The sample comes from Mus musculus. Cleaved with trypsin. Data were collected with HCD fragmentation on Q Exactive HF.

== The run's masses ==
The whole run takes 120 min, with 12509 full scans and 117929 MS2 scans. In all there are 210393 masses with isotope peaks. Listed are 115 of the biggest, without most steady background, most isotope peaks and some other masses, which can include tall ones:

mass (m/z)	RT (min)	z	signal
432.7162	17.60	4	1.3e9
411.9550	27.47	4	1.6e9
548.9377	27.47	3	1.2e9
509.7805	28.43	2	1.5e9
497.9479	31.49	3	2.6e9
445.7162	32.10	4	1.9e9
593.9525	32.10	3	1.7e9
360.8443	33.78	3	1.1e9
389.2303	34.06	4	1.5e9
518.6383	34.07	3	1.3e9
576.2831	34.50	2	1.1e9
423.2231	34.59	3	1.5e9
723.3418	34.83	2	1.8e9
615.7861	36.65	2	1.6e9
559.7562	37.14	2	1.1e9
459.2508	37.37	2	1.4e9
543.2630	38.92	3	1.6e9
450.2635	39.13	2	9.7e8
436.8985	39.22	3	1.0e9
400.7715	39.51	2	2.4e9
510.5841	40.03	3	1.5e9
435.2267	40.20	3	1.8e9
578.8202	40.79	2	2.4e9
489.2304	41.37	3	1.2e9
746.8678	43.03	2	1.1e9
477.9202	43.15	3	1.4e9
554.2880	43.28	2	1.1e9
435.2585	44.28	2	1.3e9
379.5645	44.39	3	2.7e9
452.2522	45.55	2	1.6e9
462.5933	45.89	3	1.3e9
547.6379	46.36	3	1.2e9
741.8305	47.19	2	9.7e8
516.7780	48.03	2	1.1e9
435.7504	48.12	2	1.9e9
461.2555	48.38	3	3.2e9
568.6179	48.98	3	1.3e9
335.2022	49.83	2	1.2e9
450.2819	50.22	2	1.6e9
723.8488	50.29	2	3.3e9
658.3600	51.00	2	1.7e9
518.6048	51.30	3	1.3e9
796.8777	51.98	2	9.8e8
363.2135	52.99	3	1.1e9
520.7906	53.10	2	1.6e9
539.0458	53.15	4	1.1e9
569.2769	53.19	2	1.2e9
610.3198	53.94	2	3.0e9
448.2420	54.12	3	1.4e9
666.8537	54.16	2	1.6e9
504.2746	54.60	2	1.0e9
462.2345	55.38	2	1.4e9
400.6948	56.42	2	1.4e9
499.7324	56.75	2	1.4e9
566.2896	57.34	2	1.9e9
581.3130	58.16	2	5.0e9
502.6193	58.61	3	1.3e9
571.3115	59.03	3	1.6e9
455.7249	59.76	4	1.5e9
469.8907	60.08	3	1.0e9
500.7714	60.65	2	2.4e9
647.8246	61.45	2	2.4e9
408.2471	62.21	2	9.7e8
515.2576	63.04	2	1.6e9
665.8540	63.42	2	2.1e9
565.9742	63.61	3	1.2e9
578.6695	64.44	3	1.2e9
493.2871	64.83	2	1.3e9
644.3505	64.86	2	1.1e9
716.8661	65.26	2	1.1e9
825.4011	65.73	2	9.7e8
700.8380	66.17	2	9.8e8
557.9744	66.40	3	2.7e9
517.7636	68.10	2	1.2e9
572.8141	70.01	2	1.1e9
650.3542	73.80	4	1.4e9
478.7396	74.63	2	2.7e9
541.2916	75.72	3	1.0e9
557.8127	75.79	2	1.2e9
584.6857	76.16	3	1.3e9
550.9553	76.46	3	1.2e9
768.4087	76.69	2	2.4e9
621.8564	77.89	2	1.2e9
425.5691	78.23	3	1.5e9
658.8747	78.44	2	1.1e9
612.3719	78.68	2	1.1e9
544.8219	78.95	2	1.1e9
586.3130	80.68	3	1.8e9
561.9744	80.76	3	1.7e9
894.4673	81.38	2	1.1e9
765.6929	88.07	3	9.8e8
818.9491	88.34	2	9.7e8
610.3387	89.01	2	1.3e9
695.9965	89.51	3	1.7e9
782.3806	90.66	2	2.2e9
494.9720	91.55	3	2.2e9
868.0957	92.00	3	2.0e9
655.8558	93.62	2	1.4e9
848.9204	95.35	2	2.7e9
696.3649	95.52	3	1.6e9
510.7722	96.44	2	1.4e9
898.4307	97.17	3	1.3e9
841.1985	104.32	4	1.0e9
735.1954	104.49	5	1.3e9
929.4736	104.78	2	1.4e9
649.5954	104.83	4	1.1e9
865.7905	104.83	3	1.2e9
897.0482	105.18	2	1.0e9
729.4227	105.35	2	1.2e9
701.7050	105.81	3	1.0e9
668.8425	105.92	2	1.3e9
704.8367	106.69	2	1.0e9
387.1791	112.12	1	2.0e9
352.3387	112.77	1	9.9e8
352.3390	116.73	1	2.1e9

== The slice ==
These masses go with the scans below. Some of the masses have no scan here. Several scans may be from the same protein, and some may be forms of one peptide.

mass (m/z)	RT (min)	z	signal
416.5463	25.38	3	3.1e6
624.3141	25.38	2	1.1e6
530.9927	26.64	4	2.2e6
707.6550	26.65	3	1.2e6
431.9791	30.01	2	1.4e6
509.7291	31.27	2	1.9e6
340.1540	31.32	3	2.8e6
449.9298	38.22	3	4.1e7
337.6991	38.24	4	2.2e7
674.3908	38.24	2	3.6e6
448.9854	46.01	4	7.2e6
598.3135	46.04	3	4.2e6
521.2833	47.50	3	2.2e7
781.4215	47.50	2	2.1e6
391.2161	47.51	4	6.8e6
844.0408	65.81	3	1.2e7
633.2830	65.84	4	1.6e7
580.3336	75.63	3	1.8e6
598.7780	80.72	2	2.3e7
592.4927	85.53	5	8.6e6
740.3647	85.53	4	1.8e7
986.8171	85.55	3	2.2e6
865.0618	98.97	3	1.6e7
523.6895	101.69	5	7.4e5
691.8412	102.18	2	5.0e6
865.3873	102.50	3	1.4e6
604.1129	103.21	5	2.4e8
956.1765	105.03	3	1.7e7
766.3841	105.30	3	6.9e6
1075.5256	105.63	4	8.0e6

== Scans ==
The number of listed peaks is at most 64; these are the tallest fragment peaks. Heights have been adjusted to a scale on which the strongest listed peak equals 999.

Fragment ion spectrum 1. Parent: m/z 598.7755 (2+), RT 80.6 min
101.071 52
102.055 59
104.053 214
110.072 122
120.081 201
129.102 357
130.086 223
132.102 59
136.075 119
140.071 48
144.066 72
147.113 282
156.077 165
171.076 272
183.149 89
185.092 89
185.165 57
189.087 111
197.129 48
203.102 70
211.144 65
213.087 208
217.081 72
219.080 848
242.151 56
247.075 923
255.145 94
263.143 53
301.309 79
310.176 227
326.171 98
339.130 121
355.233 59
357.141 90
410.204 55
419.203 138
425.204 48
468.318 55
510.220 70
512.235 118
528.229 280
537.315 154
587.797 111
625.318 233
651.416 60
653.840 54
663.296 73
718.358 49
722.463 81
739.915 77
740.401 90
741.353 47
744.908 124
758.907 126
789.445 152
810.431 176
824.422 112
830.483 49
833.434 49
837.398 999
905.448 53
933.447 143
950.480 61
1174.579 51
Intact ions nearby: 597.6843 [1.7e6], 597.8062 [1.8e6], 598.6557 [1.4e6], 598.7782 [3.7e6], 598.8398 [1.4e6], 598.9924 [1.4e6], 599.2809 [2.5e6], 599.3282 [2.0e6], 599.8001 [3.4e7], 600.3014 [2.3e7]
Fragment ions:
m/z 147.113: y1 +K
m/z 310.176: y2 +Y
m/z 425.204: y3 +D
m/z 512.235: y4 +S
m/z 625.318: y5 +L
m/z 837.398: y7 +PD
m/z 419.203: y7(2+)
m/z 950.480: y8 +I
m/z 247.075: b2 +DM
m/z 129.102: y1-H2O
m/z 130.086: y1-NH3
m/z 219.080: a2
m/z 183.149: internal IP-CO
m/z 185.092: internal PD-CO
m/z 211.144: internal IP
m/z 213.087: internal PD
m/z 326.171: internal IPD
m/z 528.229: internal PDLSD
m/z 104.053: imm M
m/z 136.075: imm Y
Likeliest peptide: DMIPDLSDYK, 90%

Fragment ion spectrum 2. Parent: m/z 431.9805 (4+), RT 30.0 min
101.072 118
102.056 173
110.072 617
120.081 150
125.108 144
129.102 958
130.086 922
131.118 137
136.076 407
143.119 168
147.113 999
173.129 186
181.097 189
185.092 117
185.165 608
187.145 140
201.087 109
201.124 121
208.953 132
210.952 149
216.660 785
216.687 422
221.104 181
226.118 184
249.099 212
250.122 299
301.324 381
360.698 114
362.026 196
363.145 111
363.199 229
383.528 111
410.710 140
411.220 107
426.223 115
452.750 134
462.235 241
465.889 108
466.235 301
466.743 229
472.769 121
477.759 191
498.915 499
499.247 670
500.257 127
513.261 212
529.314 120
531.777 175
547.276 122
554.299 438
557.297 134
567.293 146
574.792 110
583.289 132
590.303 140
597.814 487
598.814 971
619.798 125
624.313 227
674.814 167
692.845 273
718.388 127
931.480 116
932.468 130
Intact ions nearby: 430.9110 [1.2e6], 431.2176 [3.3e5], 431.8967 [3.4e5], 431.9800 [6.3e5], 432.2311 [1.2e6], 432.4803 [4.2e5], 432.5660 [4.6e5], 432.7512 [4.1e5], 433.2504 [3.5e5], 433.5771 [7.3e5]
Fragment ions:
m/z 147.113: y1 +K
m/z 410.710: y7(2+)
m/z 531.777: y9(2+) +LE
m/z 567.293: y10(2+) +A
m/z 624.313: y11(2+) +N
m/z 692.845: y12(2+) +H
m/z 462.235: y12(3+)
m/z 129.102: y1-H2O
m/z 130.086: y1-NH3
m/z 466.235: y8-H2O(2+)
m/z 185.165: a2
m/z 101.072: imm Q
m/z 102.056: imm E
m/z 110.072: imm H
Likeliest peptide: VIQHNALEDRSISDK, 85%

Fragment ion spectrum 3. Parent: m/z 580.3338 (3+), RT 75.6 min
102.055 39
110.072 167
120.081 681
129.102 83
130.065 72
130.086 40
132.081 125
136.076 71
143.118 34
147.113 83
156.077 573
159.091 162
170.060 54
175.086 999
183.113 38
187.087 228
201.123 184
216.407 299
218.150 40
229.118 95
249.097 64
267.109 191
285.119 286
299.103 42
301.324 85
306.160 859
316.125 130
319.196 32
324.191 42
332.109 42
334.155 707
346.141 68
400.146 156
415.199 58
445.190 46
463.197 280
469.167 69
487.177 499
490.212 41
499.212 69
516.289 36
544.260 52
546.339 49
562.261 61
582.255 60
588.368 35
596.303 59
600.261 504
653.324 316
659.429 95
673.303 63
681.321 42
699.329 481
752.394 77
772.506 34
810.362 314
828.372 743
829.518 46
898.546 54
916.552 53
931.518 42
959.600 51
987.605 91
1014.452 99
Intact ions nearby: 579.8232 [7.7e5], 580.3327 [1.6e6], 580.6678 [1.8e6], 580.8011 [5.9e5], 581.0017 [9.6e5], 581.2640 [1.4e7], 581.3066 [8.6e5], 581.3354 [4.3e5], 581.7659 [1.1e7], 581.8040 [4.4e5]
Fragment ions:
m/z 147.113: y1 +K
m/z 218.150: y2 +A
m/z 319.196: y3 +T
m/z 596.303: y6 +GGY
m/z 653.324: y7 +G
m/z 752.394: y8 +V
m/z 546.339: b4
m/z 659.429: b5 +I
m/z 772.506: b6 +L
m/z 829.518: b7 +G
m/z 916.552: b8 +S
m/z 987.605: b9 +A
m/z 129.102: y1-H2O
m/z 130.086: y1-NH3
m/z 201.123: y2-NH3
m/z 898.546: b8-H2O
m/z 959.600: a9
m/z 136.076: imm Y
Likeliest peptide: LRYIILGSAVGGGYTAK, 90%

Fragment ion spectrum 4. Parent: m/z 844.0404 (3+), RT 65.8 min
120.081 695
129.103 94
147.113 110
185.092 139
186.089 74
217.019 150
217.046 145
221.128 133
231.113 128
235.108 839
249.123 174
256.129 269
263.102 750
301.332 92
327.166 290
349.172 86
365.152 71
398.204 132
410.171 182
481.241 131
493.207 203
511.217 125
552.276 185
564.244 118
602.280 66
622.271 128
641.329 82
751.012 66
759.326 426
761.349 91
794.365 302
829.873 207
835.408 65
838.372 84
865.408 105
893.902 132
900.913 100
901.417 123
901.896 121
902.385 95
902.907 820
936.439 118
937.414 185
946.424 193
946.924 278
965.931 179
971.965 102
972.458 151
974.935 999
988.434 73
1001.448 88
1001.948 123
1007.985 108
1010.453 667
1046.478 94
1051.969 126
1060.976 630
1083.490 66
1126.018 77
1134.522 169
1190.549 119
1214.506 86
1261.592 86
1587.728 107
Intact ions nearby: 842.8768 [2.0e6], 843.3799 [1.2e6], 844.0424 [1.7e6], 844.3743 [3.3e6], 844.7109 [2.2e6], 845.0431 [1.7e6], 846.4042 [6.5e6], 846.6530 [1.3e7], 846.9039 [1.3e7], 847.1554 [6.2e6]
Fragment ions:
m/z 147.113: y1 +K
m/z 349.172: y3 +SD
m/z 622.271: y6 +GSE
m/z 759.326: y7 +H
m/z 761.349: y14(2+)
m/z 902.907: y17(2+) +PGE
m/z 946.424: y18(2+) +S
m/z 974.935: y19(2+) +G
m/z 1010.453: y20(2+) +A
m/z 1060.976: y21(2+) +T
m/z 263.102: b2 +DF
m/z 410.171: b3 +F
m/z 511.217: b4 +T
m/z 129.103: y1-H2O
m/z 893.902: y17-H2O(2+)
m/z 937.414: y18-H2O(2+)
m/z 965.931: y19-H2O(2+)
m/z 1001.448: y20-H2O(2+)
m/z 1001.948: y20-NH3(2+)
m/z 1051.969: y21-H2O(2+)
m/z 493.207: b4-H2O
m/z 564.244: b5-H2O
m/z 235.108: a2
m/z 838.372: parent-NH3(3+)
m/z 185.092: internal SP
m/z 221.128: internal FT-CO
m/z 231.113: internal FT-H2O
m/z 249.123: internal FT
m/z 120.081: imm F
m/z 946.924: y18(2+) isotope
Likeliest peptide: DFFTAGSPGETAFRATDHGSESDK, 90%

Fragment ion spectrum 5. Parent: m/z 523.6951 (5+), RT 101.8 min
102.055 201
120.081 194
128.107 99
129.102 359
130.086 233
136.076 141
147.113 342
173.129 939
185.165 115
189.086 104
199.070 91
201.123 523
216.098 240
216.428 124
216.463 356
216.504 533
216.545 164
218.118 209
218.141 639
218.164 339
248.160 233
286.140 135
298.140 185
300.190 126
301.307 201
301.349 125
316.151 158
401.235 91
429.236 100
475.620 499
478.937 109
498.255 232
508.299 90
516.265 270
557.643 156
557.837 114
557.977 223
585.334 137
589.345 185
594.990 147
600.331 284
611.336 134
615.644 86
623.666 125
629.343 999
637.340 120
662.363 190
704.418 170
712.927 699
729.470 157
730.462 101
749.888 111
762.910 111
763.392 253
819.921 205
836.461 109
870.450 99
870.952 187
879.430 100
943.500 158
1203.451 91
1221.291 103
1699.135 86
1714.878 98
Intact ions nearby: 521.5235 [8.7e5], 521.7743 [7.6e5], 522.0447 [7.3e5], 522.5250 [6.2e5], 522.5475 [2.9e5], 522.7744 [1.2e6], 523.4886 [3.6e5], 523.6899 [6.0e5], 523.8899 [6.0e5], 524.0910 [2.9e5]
Fragment ions:
m/z 147.113: y1 +K
m/z 248.160: y2 +T
m/z 712.927: y12(2+)
m/z 475.620: y12(3+)
m/z 557.643: y14(3+) +MD
m/z 600.331: y15(3+) +Q
m/z 662.363: y17(3+) +VS
m/z 201.123: b2 +SI
m/z 300.190: b3 +V
m/z 401.235: b4 +T
m/z 516.265: b5 +D
m/z 629.343: b6 +L
m/z 943.500: b9 +VSQ
m/z 129.102: y1-H2O
m/z 130.086: y1-NH3
m/z 704.418: y12-NH3(2+)
m/z 498.255: b5-H2O
m/z 611.336: b6-H2O
m/z 173.129: a2
m/z 216.098: internal SQ
m/z 298.140: internal VTD-H2O
m/z 316.151: internal VTD
m/z 429.236: internal IVTD
m/z 120.081: imm F
m/z 557.977: y14(3+) isotope
Likeliest peptide: SIVTDLVSQMDPHGRRTIFVLTK selected as M+1, 90%

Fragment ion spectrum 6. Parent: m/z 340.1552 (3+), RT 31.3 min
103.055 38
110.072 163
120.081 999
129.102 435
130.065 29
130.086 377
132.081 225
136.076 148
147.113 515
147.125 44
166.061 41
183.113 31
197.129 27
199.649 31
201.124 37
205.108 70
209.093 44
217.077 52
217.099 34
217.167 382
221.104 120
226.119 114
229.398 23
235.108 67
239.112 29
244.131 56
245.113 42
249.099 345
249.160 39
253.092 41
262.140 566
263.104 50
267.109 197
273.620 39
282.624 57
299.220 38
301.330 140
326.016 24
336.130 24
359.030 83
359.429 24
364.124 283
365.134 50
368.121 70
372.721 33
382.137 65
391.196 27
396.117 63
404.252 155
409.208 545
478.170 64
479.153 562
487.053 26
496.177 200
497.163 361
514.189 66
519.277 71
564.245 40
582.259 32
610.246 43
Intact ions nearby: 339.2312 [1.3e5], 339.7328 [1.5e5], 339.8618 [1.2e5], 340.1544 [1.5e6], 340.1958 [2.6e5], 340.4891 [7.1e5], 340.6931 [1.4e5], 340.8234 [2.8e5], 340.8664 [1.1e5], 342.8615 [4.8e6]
Fragment ions:
m/z 147.113: y1 +K
m/z 262.140: y2 +D
m/z 409.208: y3 +F
m/z 205.108: y3(2+)
m/z 267.109: b2 +EH
m/z 382.137: b3 +D
m/z 497.163: b4 +D
m/z 610.246: b5 +I
m/z 129.102: y1-H2O
m/z 130.086: y1-NH3
m/z 244.131: y2-H2O
m/z 245.113: y2-NH3
m/z 391.196: y3-H2O
m/z 249.099: b2-H2O
m/z 364.124: b3-H2O
m/z 479.153: b4-H2O
m/z 239.112: a2
m/z 235.108: internal FD-CO
m/z 253.092: internal HD
m/z 263.104: internal FD
m/z 368.121: internal HDD
m/z 110.072: imm H
m/z 120.081: imm F
Likeliest peptide: EHDDIFDK, 99%

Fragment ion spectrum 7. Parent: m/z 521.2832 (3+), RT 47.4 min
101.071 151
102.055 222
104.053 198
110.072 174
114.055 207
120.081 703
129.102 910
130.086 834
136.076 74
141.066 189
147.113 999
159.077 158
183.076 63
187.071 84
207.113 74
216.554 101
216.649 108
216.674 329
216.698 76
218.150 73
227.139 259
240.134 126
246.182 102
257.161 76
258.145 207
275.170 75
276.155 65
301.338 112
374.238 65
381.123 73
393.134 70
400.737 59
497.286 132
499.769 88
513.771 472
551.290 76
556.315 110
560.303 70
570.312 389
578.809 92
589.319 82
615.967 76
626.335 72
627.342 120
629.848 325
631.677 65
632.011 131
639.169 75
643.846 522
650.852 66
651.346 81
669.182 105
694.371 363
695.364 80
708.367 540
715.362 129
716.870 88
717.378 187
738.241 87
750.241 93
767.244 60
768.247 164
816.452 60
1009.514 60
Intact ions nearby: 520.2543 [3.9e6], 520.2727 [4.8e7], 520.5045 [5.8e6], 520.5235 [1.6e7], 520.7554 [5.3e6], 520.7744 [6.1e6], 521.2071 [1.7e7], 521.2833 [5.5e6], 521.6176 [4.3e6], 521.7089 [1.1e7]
Fragment ions:
m/z 147.113: y1 +K
m/z 276.155: y2 +E
m/z 627.342: b5
m/z 513.771: b8(2+) +RNE
m/z 570.312: b9(2+) +L
m/z 643.846: b10(2+) +F
m/z 708.367: b11(2+) +E
m/z 129.102: y1-H2O
m/z 130.086: y1-NH3
m/z 258.145: y2-H2O
m/z 1009.514: b8-NH3
m/z 102.055: imm E
m/z 120.081: imm F
Likeliest peptide: LRELDRNELFEK, 90%

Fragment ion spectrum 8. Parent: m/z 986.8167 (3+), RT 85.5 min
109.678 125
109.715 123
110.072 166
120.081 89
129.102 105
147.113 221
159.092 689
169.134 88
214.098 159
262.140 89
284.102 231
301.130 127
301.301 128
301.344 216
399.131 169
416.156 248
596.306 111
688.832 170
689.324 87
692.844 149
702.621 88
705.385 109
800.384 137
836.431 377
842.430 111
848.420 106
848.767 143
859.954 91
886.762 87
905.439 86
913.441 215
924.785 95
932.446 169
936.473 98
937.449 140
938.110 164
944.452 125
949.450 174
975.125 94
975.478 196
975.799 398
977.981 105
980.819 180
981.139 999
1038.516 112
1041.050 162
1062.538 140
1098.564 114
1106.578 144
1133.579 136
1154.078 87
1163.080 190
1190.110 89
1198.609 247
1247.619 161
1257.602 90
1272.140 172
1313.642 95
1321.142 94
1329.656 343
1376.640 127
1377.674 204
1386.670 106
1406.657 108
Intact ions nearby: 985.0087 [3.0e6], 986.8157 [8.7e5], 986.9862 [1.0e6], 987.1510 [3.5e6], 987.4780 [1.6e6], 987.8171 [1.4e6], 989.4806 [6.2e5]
Fragment ions:
m/z 147.113: y1 +K
m/z 262.140: y2 +D
m/z 705.385: y6
m/z 949.450: y8 +ED
m/z 1062.538: y9 +L
m/z 1133.579: y10 +A
m/z 1247.619: y11 +N
m/z 692.844: y12(2+) +H
m/z 1041.050: y18(2+)
m/z 1098.564: y19(2+) +D
m/z 1163.080: y20(2+) +E
m/z 1198.609: y21(2+) +A
m/z 1272.140: y22(2+) +F
m/z 1329.656: y23(2+) +D
m/z 1386.670: y24(2+) +N
m/z 924.785: y24(3+)
m/z 301.130: b2 +WN
m/z 416.156: b3 +D
m/z 913.441: b15(2+)
m/z 1406.657: b24(2+)
m/z 129.102: y1-H2O
m/z 932.446: y8-NH3
m/z 1154.078: y20-H2O(2+)
m/z 1190.110: y21-NH3(2+)
m/z 1321.142: y23-NH3(2+)
m/z 1377.674: y24-H2O(2+)
m/z 284.102: b2-NH3
m/z 399.131: b3-NH3
m/z 980.819: parent-H2O(3+)
m/z 981.139: parent-NH3(3+)
m/z 110.072: imm H
m/z 120.081: imm F
m/z 159.092: imm W
Likeliest peptide: WNDFAEDSLRVIQHNALEDRSISDK, 99%

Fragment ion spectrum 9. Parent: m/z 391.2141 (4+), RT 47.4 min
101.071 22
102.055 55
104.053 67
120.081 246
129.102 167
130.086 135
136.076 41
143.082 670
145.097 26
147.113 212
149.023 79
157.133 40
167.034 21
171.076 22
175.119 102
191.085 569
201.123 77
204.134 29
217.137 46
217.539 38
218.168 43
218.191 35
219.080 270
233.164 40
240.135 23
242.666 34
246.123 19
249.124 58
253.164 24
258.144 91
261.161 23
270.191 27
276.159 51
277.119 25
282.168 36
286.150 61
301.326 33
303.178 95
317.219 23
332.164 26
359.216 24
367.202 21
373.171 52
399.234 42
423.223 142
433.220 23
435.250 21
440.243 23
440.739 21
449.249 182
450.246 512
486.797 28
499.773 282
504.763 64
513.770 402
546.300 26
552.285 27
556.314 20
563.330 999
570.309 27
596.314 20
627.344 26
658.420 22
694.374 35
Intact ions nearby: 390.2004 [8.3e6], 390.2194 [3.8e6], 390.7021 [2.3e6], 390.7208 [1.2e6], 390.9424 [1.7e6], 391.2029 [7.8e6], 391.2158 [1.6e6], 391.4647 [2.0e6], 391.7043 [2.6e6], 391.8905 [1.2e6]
The same neutral mass as scan 7, at another charge and at about the same time. Shared peaks include scan 7's b5, b8(2+), b9(2+), y1 and y2.
Fragment ions:
m/z 147.113: y1 +K
m/z 276.159: y2 +E
m/z 423.223: y3 +F
m/z 270.191: b2 +LR
m/z 399.234: b3 +E
m/z 627.344: b5 +LD
m/z 449.249: b7(2+) +RN
m/z 513.770: b8(2+) +E
m/z 570.309: b9(2+) +L
m/z 129.102: y1-H2O
m/z 130.086: y1-NH3
m/z 258.144: y2-H2O
m/z 253.164: b2-NH3
m/z 440.243: b7-H2O(2+)
m/z 440.739: b7-NH3(2+)
m/z 504.763: b8-H2O(2+)
m/z 102.055: imm E
m/z 120.081: imm F
Likeliest peptide: LRELDRNELFEK, 99%

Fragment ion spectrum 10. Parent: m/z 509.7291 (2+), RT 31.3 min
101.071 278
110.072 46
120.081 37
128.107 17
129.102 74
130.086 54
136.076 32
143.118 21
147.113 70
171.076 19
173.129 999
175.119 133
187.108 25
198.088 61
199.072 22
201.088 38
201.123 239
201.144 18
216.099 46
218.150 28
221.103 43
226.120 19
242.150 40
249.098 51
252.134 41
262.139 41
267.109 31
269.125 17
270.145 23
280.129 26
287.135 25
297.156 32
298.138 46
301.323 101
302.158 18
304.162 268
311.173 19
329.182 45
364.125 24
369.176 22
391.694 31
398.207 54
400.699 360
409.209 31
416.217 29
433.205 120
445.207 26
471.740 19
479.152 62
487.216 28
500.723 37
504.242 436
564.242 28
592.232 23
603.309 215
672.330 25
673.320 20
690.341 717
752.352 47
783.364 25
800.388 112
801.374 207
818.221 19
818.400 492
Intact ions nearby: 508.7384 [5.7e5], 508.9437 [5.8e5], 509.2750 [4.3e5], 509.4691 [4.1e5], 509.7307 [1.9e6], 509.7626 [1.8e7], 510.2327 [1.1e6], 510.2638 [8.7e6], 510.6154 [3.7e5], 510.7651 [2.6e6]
The same neutral mass as scan 6, at another charge and at about the same time. The peaks in common include scan 6's b2, y1, y2 and y3.
Fragment ions:
m/z 147.113: y1 +K
m/z 262.139: y2 +D
m/z 409.209: y3 +F
m/z 752.352: y6 +DDI
m/z 445.207: y7(2+) +H
m/z 267.109: b2 +EH
m/z 129.102: y1-H2O
m/z 130.086: y1-NH3
m/z 249.098: b2-H2O
m/z 364.125: b3-H2O
m/z 479.152: b4-H2O
m/z 592.232: b5-H2O
m/z 500.723: parent-H2O(2+)
m/z 110.072: imm H
m/z 120.081: imm F
Likeliest peptide: EHDDIFDK, 90%
Probable second peptide in the scan: SLQSVAEER (2+, m/z 509.76): y1 175.119, b2 201.123, y2 304.162, b3 329.182, b4 416.217, y3 433.205, y4 504.242, y5 603.309, y6 690.341, y7 818.400

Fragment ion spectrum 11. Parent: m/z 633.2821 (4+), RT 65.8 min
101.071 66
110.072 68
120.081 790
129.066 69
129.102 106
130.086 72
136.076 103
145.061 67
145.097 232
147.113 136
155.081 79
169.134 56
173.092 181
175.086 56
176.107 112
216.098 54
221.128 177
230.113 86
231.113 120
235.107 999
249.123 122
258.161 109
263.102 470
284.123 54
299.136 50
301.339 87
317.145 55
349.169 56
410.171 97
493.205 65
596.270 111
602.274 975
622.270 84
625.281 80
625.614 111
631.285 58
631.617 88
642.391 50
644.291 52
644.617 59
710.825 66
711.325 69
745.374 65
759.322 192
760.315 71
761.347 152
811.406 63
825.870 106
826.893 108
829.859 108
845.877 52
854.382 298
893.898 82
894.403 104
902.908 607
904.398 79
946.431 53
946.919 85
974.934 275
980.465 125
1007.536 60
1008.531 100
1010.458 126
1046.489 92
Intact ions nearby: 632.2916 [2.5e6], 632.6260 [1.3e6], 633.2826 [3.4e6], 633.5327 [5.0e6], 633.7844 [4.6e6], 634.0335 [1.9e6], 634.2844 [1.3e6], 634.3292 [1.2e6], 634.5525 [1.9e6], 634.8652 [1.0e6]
Same neutral mass as scan 4, in a different charge state and at about the same time. The peaks in common include scan 4's y3, y6, y7, y14(2+), y17(2+), y18(2+), y19(2+) and y20(2+).
Fragment ions:
m/z 147.113: y1 +K
m/z 349.169: y3 +SD
m/z 622.270: y6 +GSE
m/z 759.322: y7 +H
m/z 710.825: y13(2+)
m/z 761.347: y14(2+) +T
m/z 825.870: y15(2+) +E
m/z 854.382: y16(2+) +G
m/z 902.908: y17(2+) +P
m/z 602.274: y17(3+)
m/z 946.431: y18(2+) +S
m/z 631.285: y18(3+)
m/z 974.934: y19(2+) +G
m/z 1010.458: y20(2+) +A
m/z 263.102: b2 +DF
m/z 410.171: b3 +F
m/z 129.102: y1-H2O
m/z 130.086: y1-NH3
m/z 893.898: y17-H2O(2+)
m/z 493.205: b4-H2O
m/z 235.107: a2
m/z 101.071: internal AG-CO
m/z 129.066: internal AG
m/z 145.061: internal GS
m/z 145.097: internal TA-CO
m/z 155.081: internal PG
m/z 173.092: internal TA
m/z 216.098: internal AGS
m/z 221.128: internal FT-CO
m/z 230.113: internal TAG
m/z 231.113: internal FT-H2O
m/z 249.123: internal FT
m/z 284.123: internal PGE
m/z 299.136: internal GSPG
m/z 317.145: internal TAGS
m/z 110.072: imm H
m/z 120.081: imm F
m/z 631.617: y18(3+) isotope
m/z 711.325: y13(2+) isotope
m/z 894.403: y17-H2O(2+) isotope
Likeliest peptide: DFFTAGSPGETAFRATDHGSESDK, 99%

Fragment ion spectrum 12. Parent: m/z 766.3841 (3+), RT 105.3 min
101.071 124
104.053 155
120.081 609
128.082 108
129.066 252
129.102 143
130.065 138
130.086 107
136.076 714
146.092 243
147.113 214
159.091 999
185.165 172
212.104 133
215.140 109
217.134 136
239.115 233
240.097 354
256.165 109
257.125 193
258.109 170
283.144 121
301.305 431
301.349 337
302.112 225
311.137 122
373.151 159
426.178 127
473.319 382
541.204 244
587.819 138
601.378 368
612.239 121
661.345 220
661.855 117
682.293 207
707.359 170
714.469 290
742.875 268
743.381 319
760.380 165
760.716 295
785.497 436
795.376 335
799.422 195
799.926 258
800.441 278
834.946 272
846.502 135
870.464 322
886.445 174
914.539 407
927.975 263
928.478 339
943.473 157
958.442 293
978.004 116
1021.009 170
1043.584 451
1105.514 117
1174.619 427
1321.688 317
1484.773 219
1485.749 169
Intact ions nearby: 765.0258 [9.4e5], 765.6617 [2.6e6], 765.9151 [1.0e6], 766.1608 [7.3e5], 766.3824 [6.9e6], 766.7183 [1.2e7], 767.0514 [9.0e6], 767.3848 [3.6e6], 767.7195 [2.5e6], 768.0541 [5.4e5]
Fragment ions:
m/z 147.113: y1 +K
m/z 473.319: y4 +GRL
m/z 601.378: y5 +Q
m/z 714.469: y6 +L
m/z 785.497: y7 +A
m/z 914.539: y8 +E
m/z 1043.584: y9 +E
m/z 1174.619: y10 +M
m/z 587.819: y10(2+)
m/z 1321.688: y11 +F
m/z 661.345: y11(2+)
m/z 1484.773: y12 +Y
m/z 742.875: y12(2+)
m/z 799.422: y13(2+) +I
m/z 834.946: y14(2+) +A
m/z 870.464: y15(2+) +A
m/z 927.975: y16(2+) +D
m/z 1021.009: y17(2+) +W
m/z 257.125: b2 +QQ
m/z 129.102: y1-H2O
m/z 130.086: y1-NH3
m/z 239.115: b2-H2O
m/z 240.097: b2-NH3
m/z 426.178: b3-NH3
m/z 541.204: b4-NH3
m/z 612.239: b5-NH3
m/z 682.293: b6-H2O
m/z 795.376: b7-H2O
m/z 958.442: b8-H2O
m/z 1105.514: b9-H2O
m/z 101.071: a1
m/z 760.380: parent-H2O(3+)
m/z 760.716: parent-NH3(3+)
m/z 256.165: internal AAI
m/z 258.109: internal DAA
m/z 283.144: internal YF-CO
m/z 302.112: internal WD
m/z 311.137: internal YF
m/z 373.151: internal WDA
m/z 104.053: imm M
m/z 120.081: imm F
m/z 136.076: imm Y
m/z 159.091: imm W
m/z 743.381: y12(2+) isotope
m/z 799.926: y13(2+) isotope
m/z 928.478: y16(2+) isotope
Likeliest peptide: QQWDAAIYFMEEALQGRLK, 99%

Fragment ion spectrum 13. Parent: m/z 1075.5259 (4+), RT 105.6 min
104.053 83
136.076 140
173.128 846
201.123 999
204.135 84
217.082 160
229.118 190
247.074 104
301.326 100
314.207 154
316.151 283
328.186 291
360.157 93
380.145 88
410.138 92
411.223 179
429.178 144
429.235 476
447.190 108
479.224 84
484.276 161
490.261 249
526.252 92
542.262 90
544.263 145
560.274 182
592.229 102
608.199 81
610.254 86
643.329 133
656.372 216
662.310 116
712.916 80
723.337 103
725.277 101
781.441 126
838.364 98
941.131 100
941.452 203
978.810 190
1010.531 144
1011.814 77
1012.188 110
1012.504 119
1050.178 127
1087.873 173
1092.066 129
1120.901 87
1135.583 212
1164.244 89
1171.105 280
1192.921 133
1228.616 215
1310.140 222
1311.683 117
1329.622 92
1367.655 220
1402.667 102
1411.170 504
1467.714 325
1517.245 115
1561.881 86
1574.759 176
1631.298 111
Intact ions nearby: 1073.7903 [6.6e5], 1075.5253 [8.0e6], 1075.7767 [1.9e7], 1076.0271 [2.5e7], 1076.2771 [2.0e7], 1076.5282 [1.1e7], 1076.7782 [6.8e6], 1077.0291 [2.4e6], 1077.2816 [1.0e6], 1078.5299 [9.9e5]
Fragment ions:
m/z 204.135: y2 +GK
m/z 490.261: y5 +QSA
m/z 662.310: y7 +GD
m/z 656.372: y13(2+)
m/z 712.916: y14(2+) +L
m/z 1561.881: y15 +H
m/z 781.441: y15(2+)
m/z 1010.531: y19(2+)
m/z 1092.066: y20(2+) +Y
m/z 1135.583: y21(2+) +S
m/z 1171.105: y22(2+) +A
m/z 1228.616: y23(2+) +D
m/z 1310.140: y24(2+) +Y
m/z 1367.655: y25(2+) +D
m/z 1411.170: y26(2+) +S
m/z 1467.714: y27(2+) +L
m/z 978.810: y27(3+)
m/z 1517.245: y28(2+) +V
m/z 1574.759: y29(2+) +D
m/z 1050.178: y29(3+)
m/z 1631.298: y30(2+) +L
m/z 1087.873: y30(3+)
m/z 1120.901: y31(3+) +V
m/z 1192.921: y33(3+) +SE
m/z 201.123: b2 +SL
m/z 314.207: b3 +I
m/z 429.235: b4 +D
m/z 560.274: b5 +M
m/z 723.337: b6 +Y
m/z 1402.667: y26-NH3(2+)
m/z 411.223: b4-H2O
m/z 542.262: b5-H2O
m/z 173.128: a2
m/z 217.082: internal SE
m/z 229.118: internal ID
m/z 247.074: internal DM
m/z 316.151: internal SEV
m/z 328.186: internal VLD
m/z 360.157: internal IDM
m/z 380.145: internal YSE
m/z 410.138: internal DMY
m/z 104.053: imm M
m/z 136.076: imm Y
Likeliest peptide: SLIDMYSEVLDVLSDYDASYNTQDHLPRVVVVGDQSAGK, 99%

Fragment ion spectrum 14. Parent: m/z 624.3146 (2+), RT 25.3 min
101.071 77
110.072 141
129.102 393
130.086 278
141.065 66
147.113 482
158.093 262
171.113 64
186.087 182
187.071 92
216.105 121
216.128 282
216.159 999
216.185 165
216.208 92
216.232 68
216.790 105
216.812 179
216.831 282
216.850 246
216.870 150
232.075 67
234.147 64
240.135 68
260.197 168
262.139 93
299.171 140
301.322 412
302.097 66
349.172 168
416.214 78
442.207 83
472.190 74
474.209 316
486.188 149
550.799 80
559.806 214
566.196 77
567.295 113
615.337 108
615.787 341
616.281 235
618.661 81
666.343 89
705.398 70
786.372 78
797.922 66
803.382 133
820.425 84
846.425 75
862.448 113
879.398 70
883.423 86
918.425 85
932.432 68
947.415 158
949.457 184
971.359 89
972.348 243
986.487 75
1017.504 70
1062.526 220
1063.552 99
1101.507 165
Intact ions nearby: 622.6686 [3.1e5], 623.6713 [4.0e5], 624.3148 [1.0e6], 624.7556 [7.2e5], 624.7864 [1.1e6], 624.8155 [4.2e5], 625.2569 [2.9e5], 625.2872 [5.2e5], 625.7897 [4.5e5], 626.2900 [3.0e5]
Compared with scan 8, this peptide measures about 1710.81 Da lighter. Recurring here: scan 8's y1, y2 and y8.
Fragment ions:
m/z 147.113: y1 +K
m/z 262.139: y2 +D
m/z 349.172: y3 +S
m/z 949.457: y8
m/z 567.295: y10(2+) +AL
m/z 186.087: b2 +NA
m/z 299.171: b3 +L
m/z 786.372: b7
m/z 986.487: b9 +IS
m/z 1101.507: b10 +D
m/z 129.102: y1-H2O
m/z 130.086: y1-NH3
m/z 803.382: y7-NH3
m/z 932.432: y8-NH3
m/z 158.093: a2
Likeliest peptide: NALEDRSISDK, 99%

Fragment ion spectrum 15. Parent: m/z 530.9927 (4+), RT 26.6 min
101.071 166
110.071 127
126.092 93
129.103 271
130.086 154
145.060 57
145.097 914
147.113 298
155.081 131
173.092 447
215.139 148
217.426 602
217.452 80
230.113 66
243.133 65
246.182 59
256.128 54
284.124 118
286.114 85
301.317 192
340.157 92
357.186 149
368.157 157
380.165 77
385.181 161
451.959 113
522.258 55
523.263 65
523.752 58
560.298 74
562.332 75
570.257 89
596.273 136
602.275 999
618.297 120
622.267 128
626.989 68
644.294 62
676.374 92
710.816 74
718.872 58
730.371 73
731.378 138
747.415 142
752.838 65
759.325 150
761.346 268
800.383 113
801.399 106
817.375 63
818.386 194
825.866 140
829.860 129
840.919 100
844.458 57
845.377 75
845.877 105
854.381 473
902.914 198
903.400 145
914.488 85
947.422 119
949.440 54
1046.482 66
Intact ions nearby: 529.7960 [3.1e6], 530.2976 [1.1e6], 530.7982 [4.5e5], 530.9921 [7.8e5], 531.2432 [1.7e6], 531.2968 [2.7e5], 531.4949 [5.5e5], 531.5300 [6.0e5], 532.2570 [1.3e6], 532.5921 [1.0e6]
Relative to scan 11, the neutral mass is about 409.16 Da lighter. Shared peaks include scan 11's y6, y7, y13(2+), y14(2+), y15(2+), y16(2+), y17(2+) and y17(3+).
Fragment ions:
m/z 147.113: y1 +K
m/z 622.267: y6
m/z 759.325: y7 +H
m/z 380.165: y7(2+)
m/z 710.816: y13(2+)
m/z 761.346: y14(2+) +T
m/z 825.866: y15(2+) +E
m/z 854.381: y16(2+) +G
m/z 902.914: y17(2+) +P
m/z 602.275: y17(3+)
m/z 173.092: b2 +TA
m/z 230.113: b3 +G
m/z 129.103: y1-H2O
m/z 130.086: y1-NH3
m/z 752.838: y14-NH3(2+)
m/z 845.377: y16-H2O(2+)
m/z 845.877: y16-NH3(2+)
m/z 155.081: b2-H2O
m/z 145.097: a2
m/z 145.060: internal GS
m/z 284.124: internal PGE
m/z 110.071: imm H
Likeliest peptide: TAGSPGETAFRATDHGSESDK, 99%

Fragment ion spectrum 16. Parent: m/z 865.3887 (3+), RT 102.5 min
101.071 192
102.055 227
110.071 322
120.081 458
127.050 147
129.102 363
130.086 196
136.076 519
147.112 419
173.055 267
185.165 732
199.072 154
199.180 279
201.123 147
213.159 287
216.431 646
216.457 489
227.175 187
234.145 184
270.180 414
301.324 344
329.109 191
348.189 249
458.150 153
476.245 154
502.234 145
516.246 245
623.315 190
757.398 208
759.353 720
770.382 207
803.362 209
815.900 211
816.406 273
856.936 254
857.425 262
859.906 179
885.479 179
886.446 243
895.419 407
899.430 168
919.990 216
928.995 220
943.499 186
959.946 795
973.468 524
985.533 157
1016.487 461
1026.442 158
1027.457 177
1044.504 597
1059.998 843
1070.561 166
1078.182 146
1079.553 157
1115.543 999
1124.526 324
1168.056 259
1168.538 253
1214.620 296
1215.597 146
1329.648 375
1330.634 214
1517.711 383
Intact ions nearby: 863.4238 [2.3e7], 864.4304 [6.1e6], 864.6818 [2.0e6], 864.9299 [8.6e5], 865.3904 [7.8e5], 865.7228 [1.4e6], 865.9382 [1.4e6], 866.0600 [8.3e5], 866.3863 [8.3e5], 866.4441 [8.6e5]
Fragment ions:
m/z 147.112: y1 +K
m/z 234.145: y2 +S
m/z 348.189: y3 +N
m/z 476.245: y4 +Q
m/z 623.315: y5 +F
m/z 770.382: y6 +F
m/z 899.430: y7 +E
m/z 803.362: y12(2+)
m/z 859.906: y13(2+) +I
m/z 895.419: y14(2+) +A
m/z 959.946: y15(2+) +E
m/z 1016.487: y16(2+) +I
m/z 1059.998: y17(2+) +S
m/z 1124.526: y18(2+) +E
m/z 1168.056: y19(2+) +S
m/z 173.055: b2 +GN(deam)
m/z 129.102: y1-H2O
m/z 130.086: y1-NH3
m/z 329.109: b4-H2O
m/z 458.150: b5-H2O
m/z 101.071: imm Q
m/z 102.055: imm E
m/z 120.081: imm F
m/z 136.076: imm Y
Likeliest peptide: GN(deam)SSESIEAIREYEEEFFQNSK, 98%

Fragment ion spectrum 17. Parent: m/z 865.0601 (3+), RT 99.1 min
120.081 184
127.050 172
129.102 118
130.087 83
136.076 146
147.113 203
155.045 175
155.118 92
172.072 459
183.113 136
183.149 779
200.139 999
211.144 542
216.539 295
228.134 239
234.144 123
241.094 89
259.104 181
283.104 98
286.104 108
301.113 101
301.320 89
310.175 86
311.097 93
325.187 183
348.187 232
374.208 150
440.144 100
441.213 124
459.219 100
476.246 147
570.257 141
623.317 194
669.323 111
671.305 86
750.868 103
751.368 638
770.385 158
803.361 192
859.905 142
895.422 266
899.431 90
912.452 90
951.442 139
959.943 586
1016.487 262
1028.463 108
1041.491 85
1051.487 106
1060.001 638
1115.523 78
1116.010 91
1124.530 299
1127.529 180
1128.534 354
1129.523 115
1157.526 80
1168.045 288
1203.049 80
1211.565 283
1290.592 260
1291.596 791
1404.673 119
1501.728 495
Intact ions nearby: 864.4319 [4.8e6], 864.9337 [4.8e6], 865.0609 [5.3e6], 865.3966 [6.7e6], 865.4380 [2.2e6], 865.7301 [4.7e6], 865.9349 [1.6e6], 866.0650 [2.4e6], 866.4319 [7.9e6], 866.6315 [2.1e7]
Compared with scan 16, this peptide measures about 0.99 Da lighter. Shared peaks include that scan's y12(2+), y13(2+), y14(2+), y15(2+), y16(2+), y17(2+), y18(2+) and y19(2+). Moved by the same mass: that scan's b2 to 172.072.
Fragment ions:
m/z 147.113: y1 +K
m/z 234.144: y2 +S
m/z 348.187: y3 +N
m/z 476.246: y4 +Q
m/z 623.317: y5 +F
m/z 770.385: y6 +F
m/z 899.431: y7 +E
m/z 1028.463: y8 +E
m/z 803.361: y12(2+)
m/z 859.905: y13(2+) +I
m/z 895.422: y14(2+) +A
m/z 959.943: y15(2+) +E
m/z 1016.487: y16(2+) +I
m/z 1060.001: y17(2+) +S
m/z 1124.530: y18(2+) +E
m/z 1168.045: y19(2+) +S
m/z 1211.565: y20(2+) +S
m/z 172.072: b2 +GN
m/z 259.104: b3 +S
m/z 129.102: y1-H2O
m/z 130.087: y1-NH3
m/z 459.219: y4-NH3
m/z 441.213: y7-H2O(2+)
m/z 570.257: y9-H2O(2+)
m/z 1051.487: y17-NH3(2+)
m/z 1115.523: y18-H2O(2+)
m/z 1116.010: y18-NH3(2+)
m/z 1203.049: y20-NH3(2+)
m/z 155.045: b2-NH3
m/z 241.094: b3-H2O
m/z 1127.529: b11-NH3
m/z 120.081: imm F
m/z 136.076: imm Y
Likeliest peptide: GNSSESIEAIREYEEEFFQNSK, 99%

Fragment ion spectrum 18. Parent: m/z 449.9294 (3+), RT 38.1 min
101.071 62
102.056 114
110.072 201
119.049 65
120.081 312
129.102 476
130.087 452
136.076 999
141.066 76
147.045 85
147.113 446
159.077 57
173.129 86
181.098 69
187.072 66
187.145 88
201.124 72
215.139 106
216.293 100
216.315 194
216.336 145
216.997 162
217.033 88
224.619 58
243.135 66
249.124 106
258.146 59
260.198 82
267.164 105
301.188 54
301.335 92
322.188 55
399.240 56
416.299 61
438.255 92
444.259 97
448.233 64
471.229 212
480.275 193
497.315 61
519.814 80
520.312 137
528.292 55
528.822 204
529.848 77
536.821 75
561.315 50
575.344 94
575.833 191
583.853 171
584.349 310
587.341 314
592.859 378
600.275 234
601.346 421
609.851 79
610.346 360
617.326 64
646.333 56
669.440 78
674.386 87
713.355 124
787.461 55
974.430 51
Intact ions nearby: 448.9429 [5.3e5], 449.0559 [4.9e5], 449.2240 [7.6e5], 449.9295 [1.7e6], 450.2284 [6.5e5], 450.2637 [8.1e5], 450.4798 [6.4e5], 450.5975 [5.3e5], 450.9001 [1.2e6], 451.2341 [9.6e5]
Fragment ions:
m/z 147.113: y1 +K
m/z 787.461: y6
m/z 528.822: y8(2+) +RI
m/z 592.859: y9(2+) +Q
m/z 448.233: b3 +YQR
m/z 224.619: b3(2+)
m/z 561.315: b4 +I
m/z 674.386: b5 +L
m/z 480.275: b7(2+) +ER
m/z 536.821: b8(2+) +L
m/z 601.346: b9(2+) +E
m/z 129.102: y1-H2O
m/z 130.087: y1-NH3
m/z 258.146: y2-H2O
m/z 520.312: y8-NH3(2+)
m/z 583.853: y9-H2O(2+)
m/z 584.349: y9-NH3(2+)
m/z 444.259: parent-NH3(3+)
m/z 215.139: internal LE-CO
m/z 243.135: internal LE
m/z 101.071: imm Q
m/z 102.056: imm E
m/z 136.076: imm Y
Likeliest peptide: YQRILERLEK, 99%

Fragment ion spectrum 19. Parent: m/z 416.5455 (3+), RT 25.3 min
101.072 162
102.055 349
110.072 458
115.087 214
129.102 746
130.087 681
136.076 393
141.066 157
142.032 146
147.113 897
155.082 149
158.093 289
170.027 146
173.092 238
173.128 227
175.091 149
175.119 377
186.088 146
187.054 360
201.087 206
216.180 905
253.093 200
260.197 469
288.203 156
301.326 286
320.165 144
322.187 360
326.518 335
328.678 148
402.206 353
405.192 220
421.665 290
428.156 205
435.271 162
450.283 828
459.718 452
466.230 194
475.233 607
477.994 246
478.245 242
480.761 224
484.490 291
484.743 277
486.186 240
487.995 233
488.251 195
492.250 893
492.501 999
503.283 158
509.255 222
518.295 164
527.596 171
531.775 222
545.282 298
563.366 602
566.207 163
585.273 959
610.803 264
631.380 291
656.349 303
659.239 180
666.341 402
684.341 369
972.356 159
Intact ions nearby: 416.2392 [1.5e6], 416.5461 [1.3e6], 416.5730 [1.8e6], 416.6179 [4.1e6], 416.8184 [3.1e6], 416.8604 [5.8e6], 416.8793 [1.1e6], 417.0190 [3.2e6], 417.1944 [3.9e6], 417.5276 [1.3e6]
Fragment ions:
m/z 147.113: y1 +K
m/z 175.091: y3(2+) +SD
m/z 475.233: y8(2+)
m/z 531.775: y9(2+) +L
m/z 186.088: b2 +NA
m/z 129.102: y1-H2O
m/z 130.087: y1-NH3
m/z 466.230: y8-H2O(2+)
m/z 484.743: b9-H2O(2+)
m/z 158.093: a2
m/z 102.055: imm E
Likeliest peptide: NALEDRSISDK, 70%

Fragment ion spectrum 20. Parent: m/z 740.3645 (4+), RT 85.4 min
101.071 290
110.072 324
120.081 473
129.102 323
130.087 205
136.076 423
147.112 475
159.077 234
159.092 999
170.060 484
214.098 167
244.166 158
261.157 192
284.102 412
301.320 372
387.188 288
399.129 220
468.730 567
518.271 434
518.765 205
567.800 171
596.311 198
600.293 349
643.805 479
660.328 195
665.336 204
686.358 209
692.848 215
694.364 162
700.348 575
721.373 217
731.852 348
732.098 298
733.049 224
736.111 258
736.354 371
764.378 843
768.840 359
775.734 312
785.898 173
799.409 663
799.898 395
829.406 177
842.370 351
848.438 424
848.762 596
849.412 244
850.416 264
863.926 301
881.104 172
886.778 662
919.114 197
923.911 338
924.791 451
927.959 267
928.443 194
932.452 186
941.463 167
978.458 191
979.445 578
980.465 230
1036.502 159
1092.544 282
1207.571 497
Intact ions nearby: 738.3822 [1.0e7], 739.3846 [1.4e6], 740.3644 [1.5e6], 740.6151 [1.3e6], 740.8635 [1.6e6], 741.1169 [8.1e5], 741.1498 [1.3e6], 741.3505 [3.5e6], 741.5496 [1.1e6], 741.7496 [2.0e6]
The same neutral mass as scan 8, in a different charge state and at about the same time. Recurring here: that scan's y1, y12(2+) and y24(3+).
Fragment ions:
m/z 147.112: y1 +K
m/z 692.848: y12(2+)
m/z 694.364: y18(3+)
m/z 775.734: y20(3+) +ED
m/z 799.409: y21(3+) +A
m/z 848.438: y22(3+) +F
m/z 886.778: y23(3+) +D
m/z 665.336: y23(4+)
m/z 924.791: y24(3+) +N
m/z 129.102: y1-H2O
m/z 130.087: y1-NH3
m/z 284.102: b2-NH3
m/z 399.129: b3-NH3
m/z 736.111: parent-NH3(4+)
m/z 101.071: imm Q
m/z 110.072: imm H
m/z 120.081: imm F
m/z 159.092: imm W
Likeliest peptide: WNDFAEDSLRVIQHNALEDRSISDK, 90%

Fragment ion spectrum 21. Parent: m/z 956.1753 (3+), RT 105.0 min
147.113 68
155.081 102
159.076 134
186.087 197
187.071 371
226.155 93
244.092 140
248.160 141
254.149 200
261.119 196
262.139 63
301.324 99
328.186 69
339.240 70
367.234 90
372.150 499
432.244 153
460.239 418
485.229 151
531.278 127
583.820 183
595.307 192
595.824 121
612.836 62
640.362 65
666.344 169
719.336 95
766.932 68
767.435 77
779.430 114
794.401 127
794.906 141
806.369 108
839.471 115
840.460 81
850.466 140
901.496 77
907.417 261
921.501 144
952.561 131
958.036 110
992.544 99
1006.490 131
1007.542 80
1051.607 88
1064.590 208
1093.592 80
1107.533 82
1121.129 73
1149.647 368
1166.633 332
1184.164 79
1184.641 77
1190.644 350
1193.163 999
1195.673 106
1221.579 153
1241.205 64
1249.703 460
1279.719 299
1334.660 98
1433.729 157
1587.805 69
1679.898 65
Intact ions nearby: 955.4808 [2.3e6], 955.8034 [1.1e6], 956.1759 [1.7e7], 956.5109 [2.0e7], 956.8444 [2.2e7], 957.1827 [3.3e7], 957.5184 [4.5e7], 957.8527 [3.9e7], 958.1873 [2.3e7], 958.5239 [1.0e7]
Fragment ions:
m/z 147.113: y1 +K
m/z 248.160: y2 +T
m/z 460.239: y4 +PD
m/z 531.278: y5 +A
m/z 719.336: y7 +GM
m/z 806.369: y8 +S
m/z 907.417: y9 +T
m/z 1006.490: y10 +V
m/z 1107.533: y11 +T
m/z 1221.579: y12 +N
m/z 1334.660: y13 +I
m/z 1433.729: y14 +V
m/z 1587.805: y16 +PG
m/z 794.401: y16(2+)
m/z 155.081: b2 +GP
m/z 1051.607: b10
m/z 1166.633: b11 +D
m/z 583.820: b11(2+)
m/z 1279.719: b12 +L
m/z 640.362: b12(2+)
m/z 766.932: b15(2+) +PGV
m/z 254.149: internal PGV
m/z 328.186: internal LVD
m/z 367.234: internal LPGV
m/z 767.435: b15(2+) isotope
m/z 794.906: y16(2+) isotope
Likeliest peptide: GPGLQRMVLVDLPGVINTVTSGMAPDTK, 99%

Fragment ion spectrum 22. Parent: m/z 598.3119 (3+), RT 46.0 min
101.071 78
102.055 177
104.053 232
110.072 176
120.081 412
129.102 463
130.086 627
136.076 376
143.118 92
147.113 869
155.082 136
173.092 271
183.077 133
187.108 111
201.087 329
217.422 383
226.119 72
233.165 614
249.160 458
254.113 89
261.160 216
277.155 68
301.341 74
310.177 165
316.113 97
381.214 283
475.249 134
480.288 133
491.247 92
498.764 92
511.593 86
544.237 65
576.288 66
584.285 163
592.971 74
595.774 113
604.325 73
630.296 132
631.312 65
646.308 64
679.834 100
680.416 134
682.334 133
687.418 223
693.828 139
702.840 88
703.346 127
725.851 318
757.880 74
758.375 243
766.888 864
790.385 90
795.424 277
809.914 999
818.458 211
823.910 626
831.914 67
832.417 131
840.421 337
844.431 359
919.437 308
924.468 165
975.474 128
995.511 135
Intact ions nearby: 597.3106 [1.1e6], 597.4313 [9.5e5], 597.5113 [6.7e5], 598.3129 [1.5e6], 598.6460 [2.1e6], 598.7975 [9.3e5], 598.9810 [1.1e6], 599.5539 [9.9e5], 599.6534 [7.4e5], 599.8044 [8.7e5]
Fragment ions:
m/z 147.113: y1 +K
m/z 687.418: y6
m/z 818.458: y7 +M
m/z 475.249: y8(2+) +M
m/z 766.888: y14(2+)
m/z 511.593: y14(3+)
m/z 840.421: y15(2+) +F
m/z 261.160: b2 +IF
m/z 844.431: b8
m/z 975.474: b9 +M
m/z 682.334: b12(2+) +MTR
m/z 725.851: b13(2+) +S
m/z 823.910: b15(2+) +PV
m/z 129.102: y1-H2O
m/z 130.086: y1-NH3
m/z 757.880: y14-H2O(2+)
m/z 758.375: y14-NH3(2+)
m/z 831.914: y15-NH3(2+)
m/z 595.774: b11-NH3(2+)
m/z 233.165: a2
m/z 102.055: imm E
m/z 104.053: imm M
m/z 120.081: imm F
m/z 832.417: y15-NH3(2+) isotope
Likeliest peptide: IFPRGSGEMMTRSPVK, 99%

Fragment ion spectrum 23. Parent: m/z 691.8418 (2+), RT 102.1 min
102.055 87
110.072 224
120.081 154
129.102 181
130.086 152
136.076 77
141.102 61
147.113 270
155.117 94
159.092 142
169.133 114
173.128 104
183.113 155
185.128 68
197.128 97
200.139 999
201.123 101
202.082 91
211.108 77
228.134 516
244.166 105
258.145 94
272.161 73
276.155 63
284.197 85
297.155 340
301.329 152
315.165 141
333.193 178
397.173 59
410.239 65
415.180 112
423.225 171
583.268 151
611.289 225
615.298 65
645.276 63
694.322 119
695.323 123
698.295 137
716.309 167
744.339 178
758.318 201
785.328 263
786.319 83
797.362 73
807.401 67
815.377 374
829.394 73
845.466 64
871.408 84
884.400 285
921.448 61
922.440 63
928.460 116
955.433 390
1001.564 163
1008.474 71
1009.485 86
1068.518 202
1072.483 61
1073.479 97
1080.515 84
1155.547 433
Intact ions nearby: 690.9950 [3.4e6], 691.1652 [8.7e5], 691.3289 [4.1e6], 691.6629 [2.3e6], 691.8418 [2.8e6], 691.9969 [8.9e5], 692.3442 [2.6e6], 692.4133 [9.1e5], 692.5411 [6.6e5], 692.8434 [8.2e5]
Fragment ions:
m/z 147.113: y1 +K
m/z 333.193: y2 +W
m/z 583.268: y4 +CF
m/z 698.295: y5 +D
m/z 785.328: y6 +S
m/z 884.400: y7 +V
m/z 955.433: y8 +A
m/z 1068.518: y9 +L
m/z 1155.547: y10 +S
m/z 228.134: b2 +NL
m/z 315.165: b3 +S
m/z 129.102: y1-H2O
m/z 130.086: y1-NH3
m/z 211.108: b2-NH3
m/z 297.155: b3-H2O
m/z 410.239: b4-H2O
m/z 200.139: a2
m/z 173.128: internal LS-CO
m/z 183.113: internal LS-H2O
m/z 185.128: internal LA
m/z 201.123: internal LS
m/z 258.145: internal AVS
m/z 272.161: internal SLA
m/z 284.197: internal LAV
m/z 120.081: imm F
m/z 159.092: imm W
Likeliest peptide: NLSLAVSDCFWK, 99%
Probable second peptide in the scan: VPSTETEALASNLM(ox)GMFEK (3+, m/z 691.00): b2 197.128, y2 276.155, y3 423.225, y5 611.289, b6 615.298, b7 744.339, y6 758.318, b8 815.377, y7 871.408, b9 928.460, y9 1072.483

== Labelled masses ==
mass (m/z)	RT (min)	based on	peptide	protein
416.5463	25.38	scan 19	NALEDRSISDK (uncertain)	Opa1, if the peptide is right
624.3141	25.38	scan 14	NALEDRSISDK	Opa1
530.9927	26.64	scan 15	TAGSPGETAFRATDHGSESDK	Opa1
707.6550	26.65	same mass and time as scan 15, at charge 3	TAGSPGETAFRATDHGSESDK	Opa1
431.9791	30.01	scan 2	VIQHNALEDRSISDK	Opa1
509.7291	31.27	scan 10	EHDDIFDK	Opa1
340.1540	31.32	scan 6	EHDDIFDK	Opa1
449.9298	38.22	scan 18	YQRILERLEK	Opa1
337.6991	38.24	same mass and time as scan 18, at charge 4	YQRILERLEK	Opa1
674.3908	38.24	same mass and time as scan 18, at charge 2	YQRILERLEK	Opa1
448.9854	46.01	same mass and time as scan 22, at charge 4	IFPRGSGEMMTRSPVK	Opa1
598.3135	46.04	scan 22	IFPRGSGEMMTRSPVK	Opa1
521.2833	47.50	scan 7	LRELDRNELFEK	Opa1
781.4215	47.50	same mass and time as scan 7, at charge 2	LRELDRNELFEK	Opa1
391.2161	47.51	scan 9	LRELDRNELFEK	Opa1
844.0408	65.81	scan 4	DFFTAGSPGETAFRATDHGSESDK	Opa1
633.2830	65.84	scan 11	DFFTAGSPGETAFRATDHGSESDK	Opa1
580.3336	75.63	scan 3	LRYIILGSAVGGGYTAK	Opa1
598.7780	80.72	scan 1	DMIPDLSDYK	Opa1
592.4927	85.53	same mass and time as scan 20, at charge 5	WNDFAEDSLRVIQHNALEDRSISDK	Opa1
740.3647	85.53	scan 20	WNDFAEDSLRVIQHNALEDRSISDK	Opa1
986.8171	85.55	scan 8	WNDFAEDSLRVIQHNALEDRSISDK	Opa1
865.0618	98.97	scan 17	GNSSESIEAIREYEEEFFQNSK	Opa1
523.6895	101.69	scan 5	SIVTDLVSQMDPHGRRTIFVLTK selected as M+1	Opa1
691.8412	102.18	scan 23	NLSLAVSDCFWK	Opa1
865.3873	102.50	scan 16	GN(deam)SSESIEAIREYEEEFFQNSK	Opa1
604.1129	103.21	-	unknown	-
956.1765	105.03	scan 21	GPGLQRMVLVDLPGVINTVTSGMAPDTK	Opa1
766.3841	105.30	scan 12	QQWDAAIYFMEEALQGRLK	Opa1
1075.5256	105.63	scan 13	SLIDMYSEVLDVLSDYDASYNTQDHLPRVVVVGDQSAGK	Opa1

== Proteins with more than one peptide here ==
- Scans 1, 2, 3, 4, 5, 6, 7, 8, 9, 10, 11, 12, 13, 14, 15, 16, 17, 18, 20, 21, 22 and 23: 17 peptides of Dynamin-like GTPase OPA1, mitochondrial (Opa1, P58281). These scans cover residues 100-116, 124-133, 181-204, 229-238, 263-301, 313-328, 388-415, 446-468, 506-527, 543-554, 585-596, 692-699 and 714-757 of its 960 residues. Scan 19 may belong here too.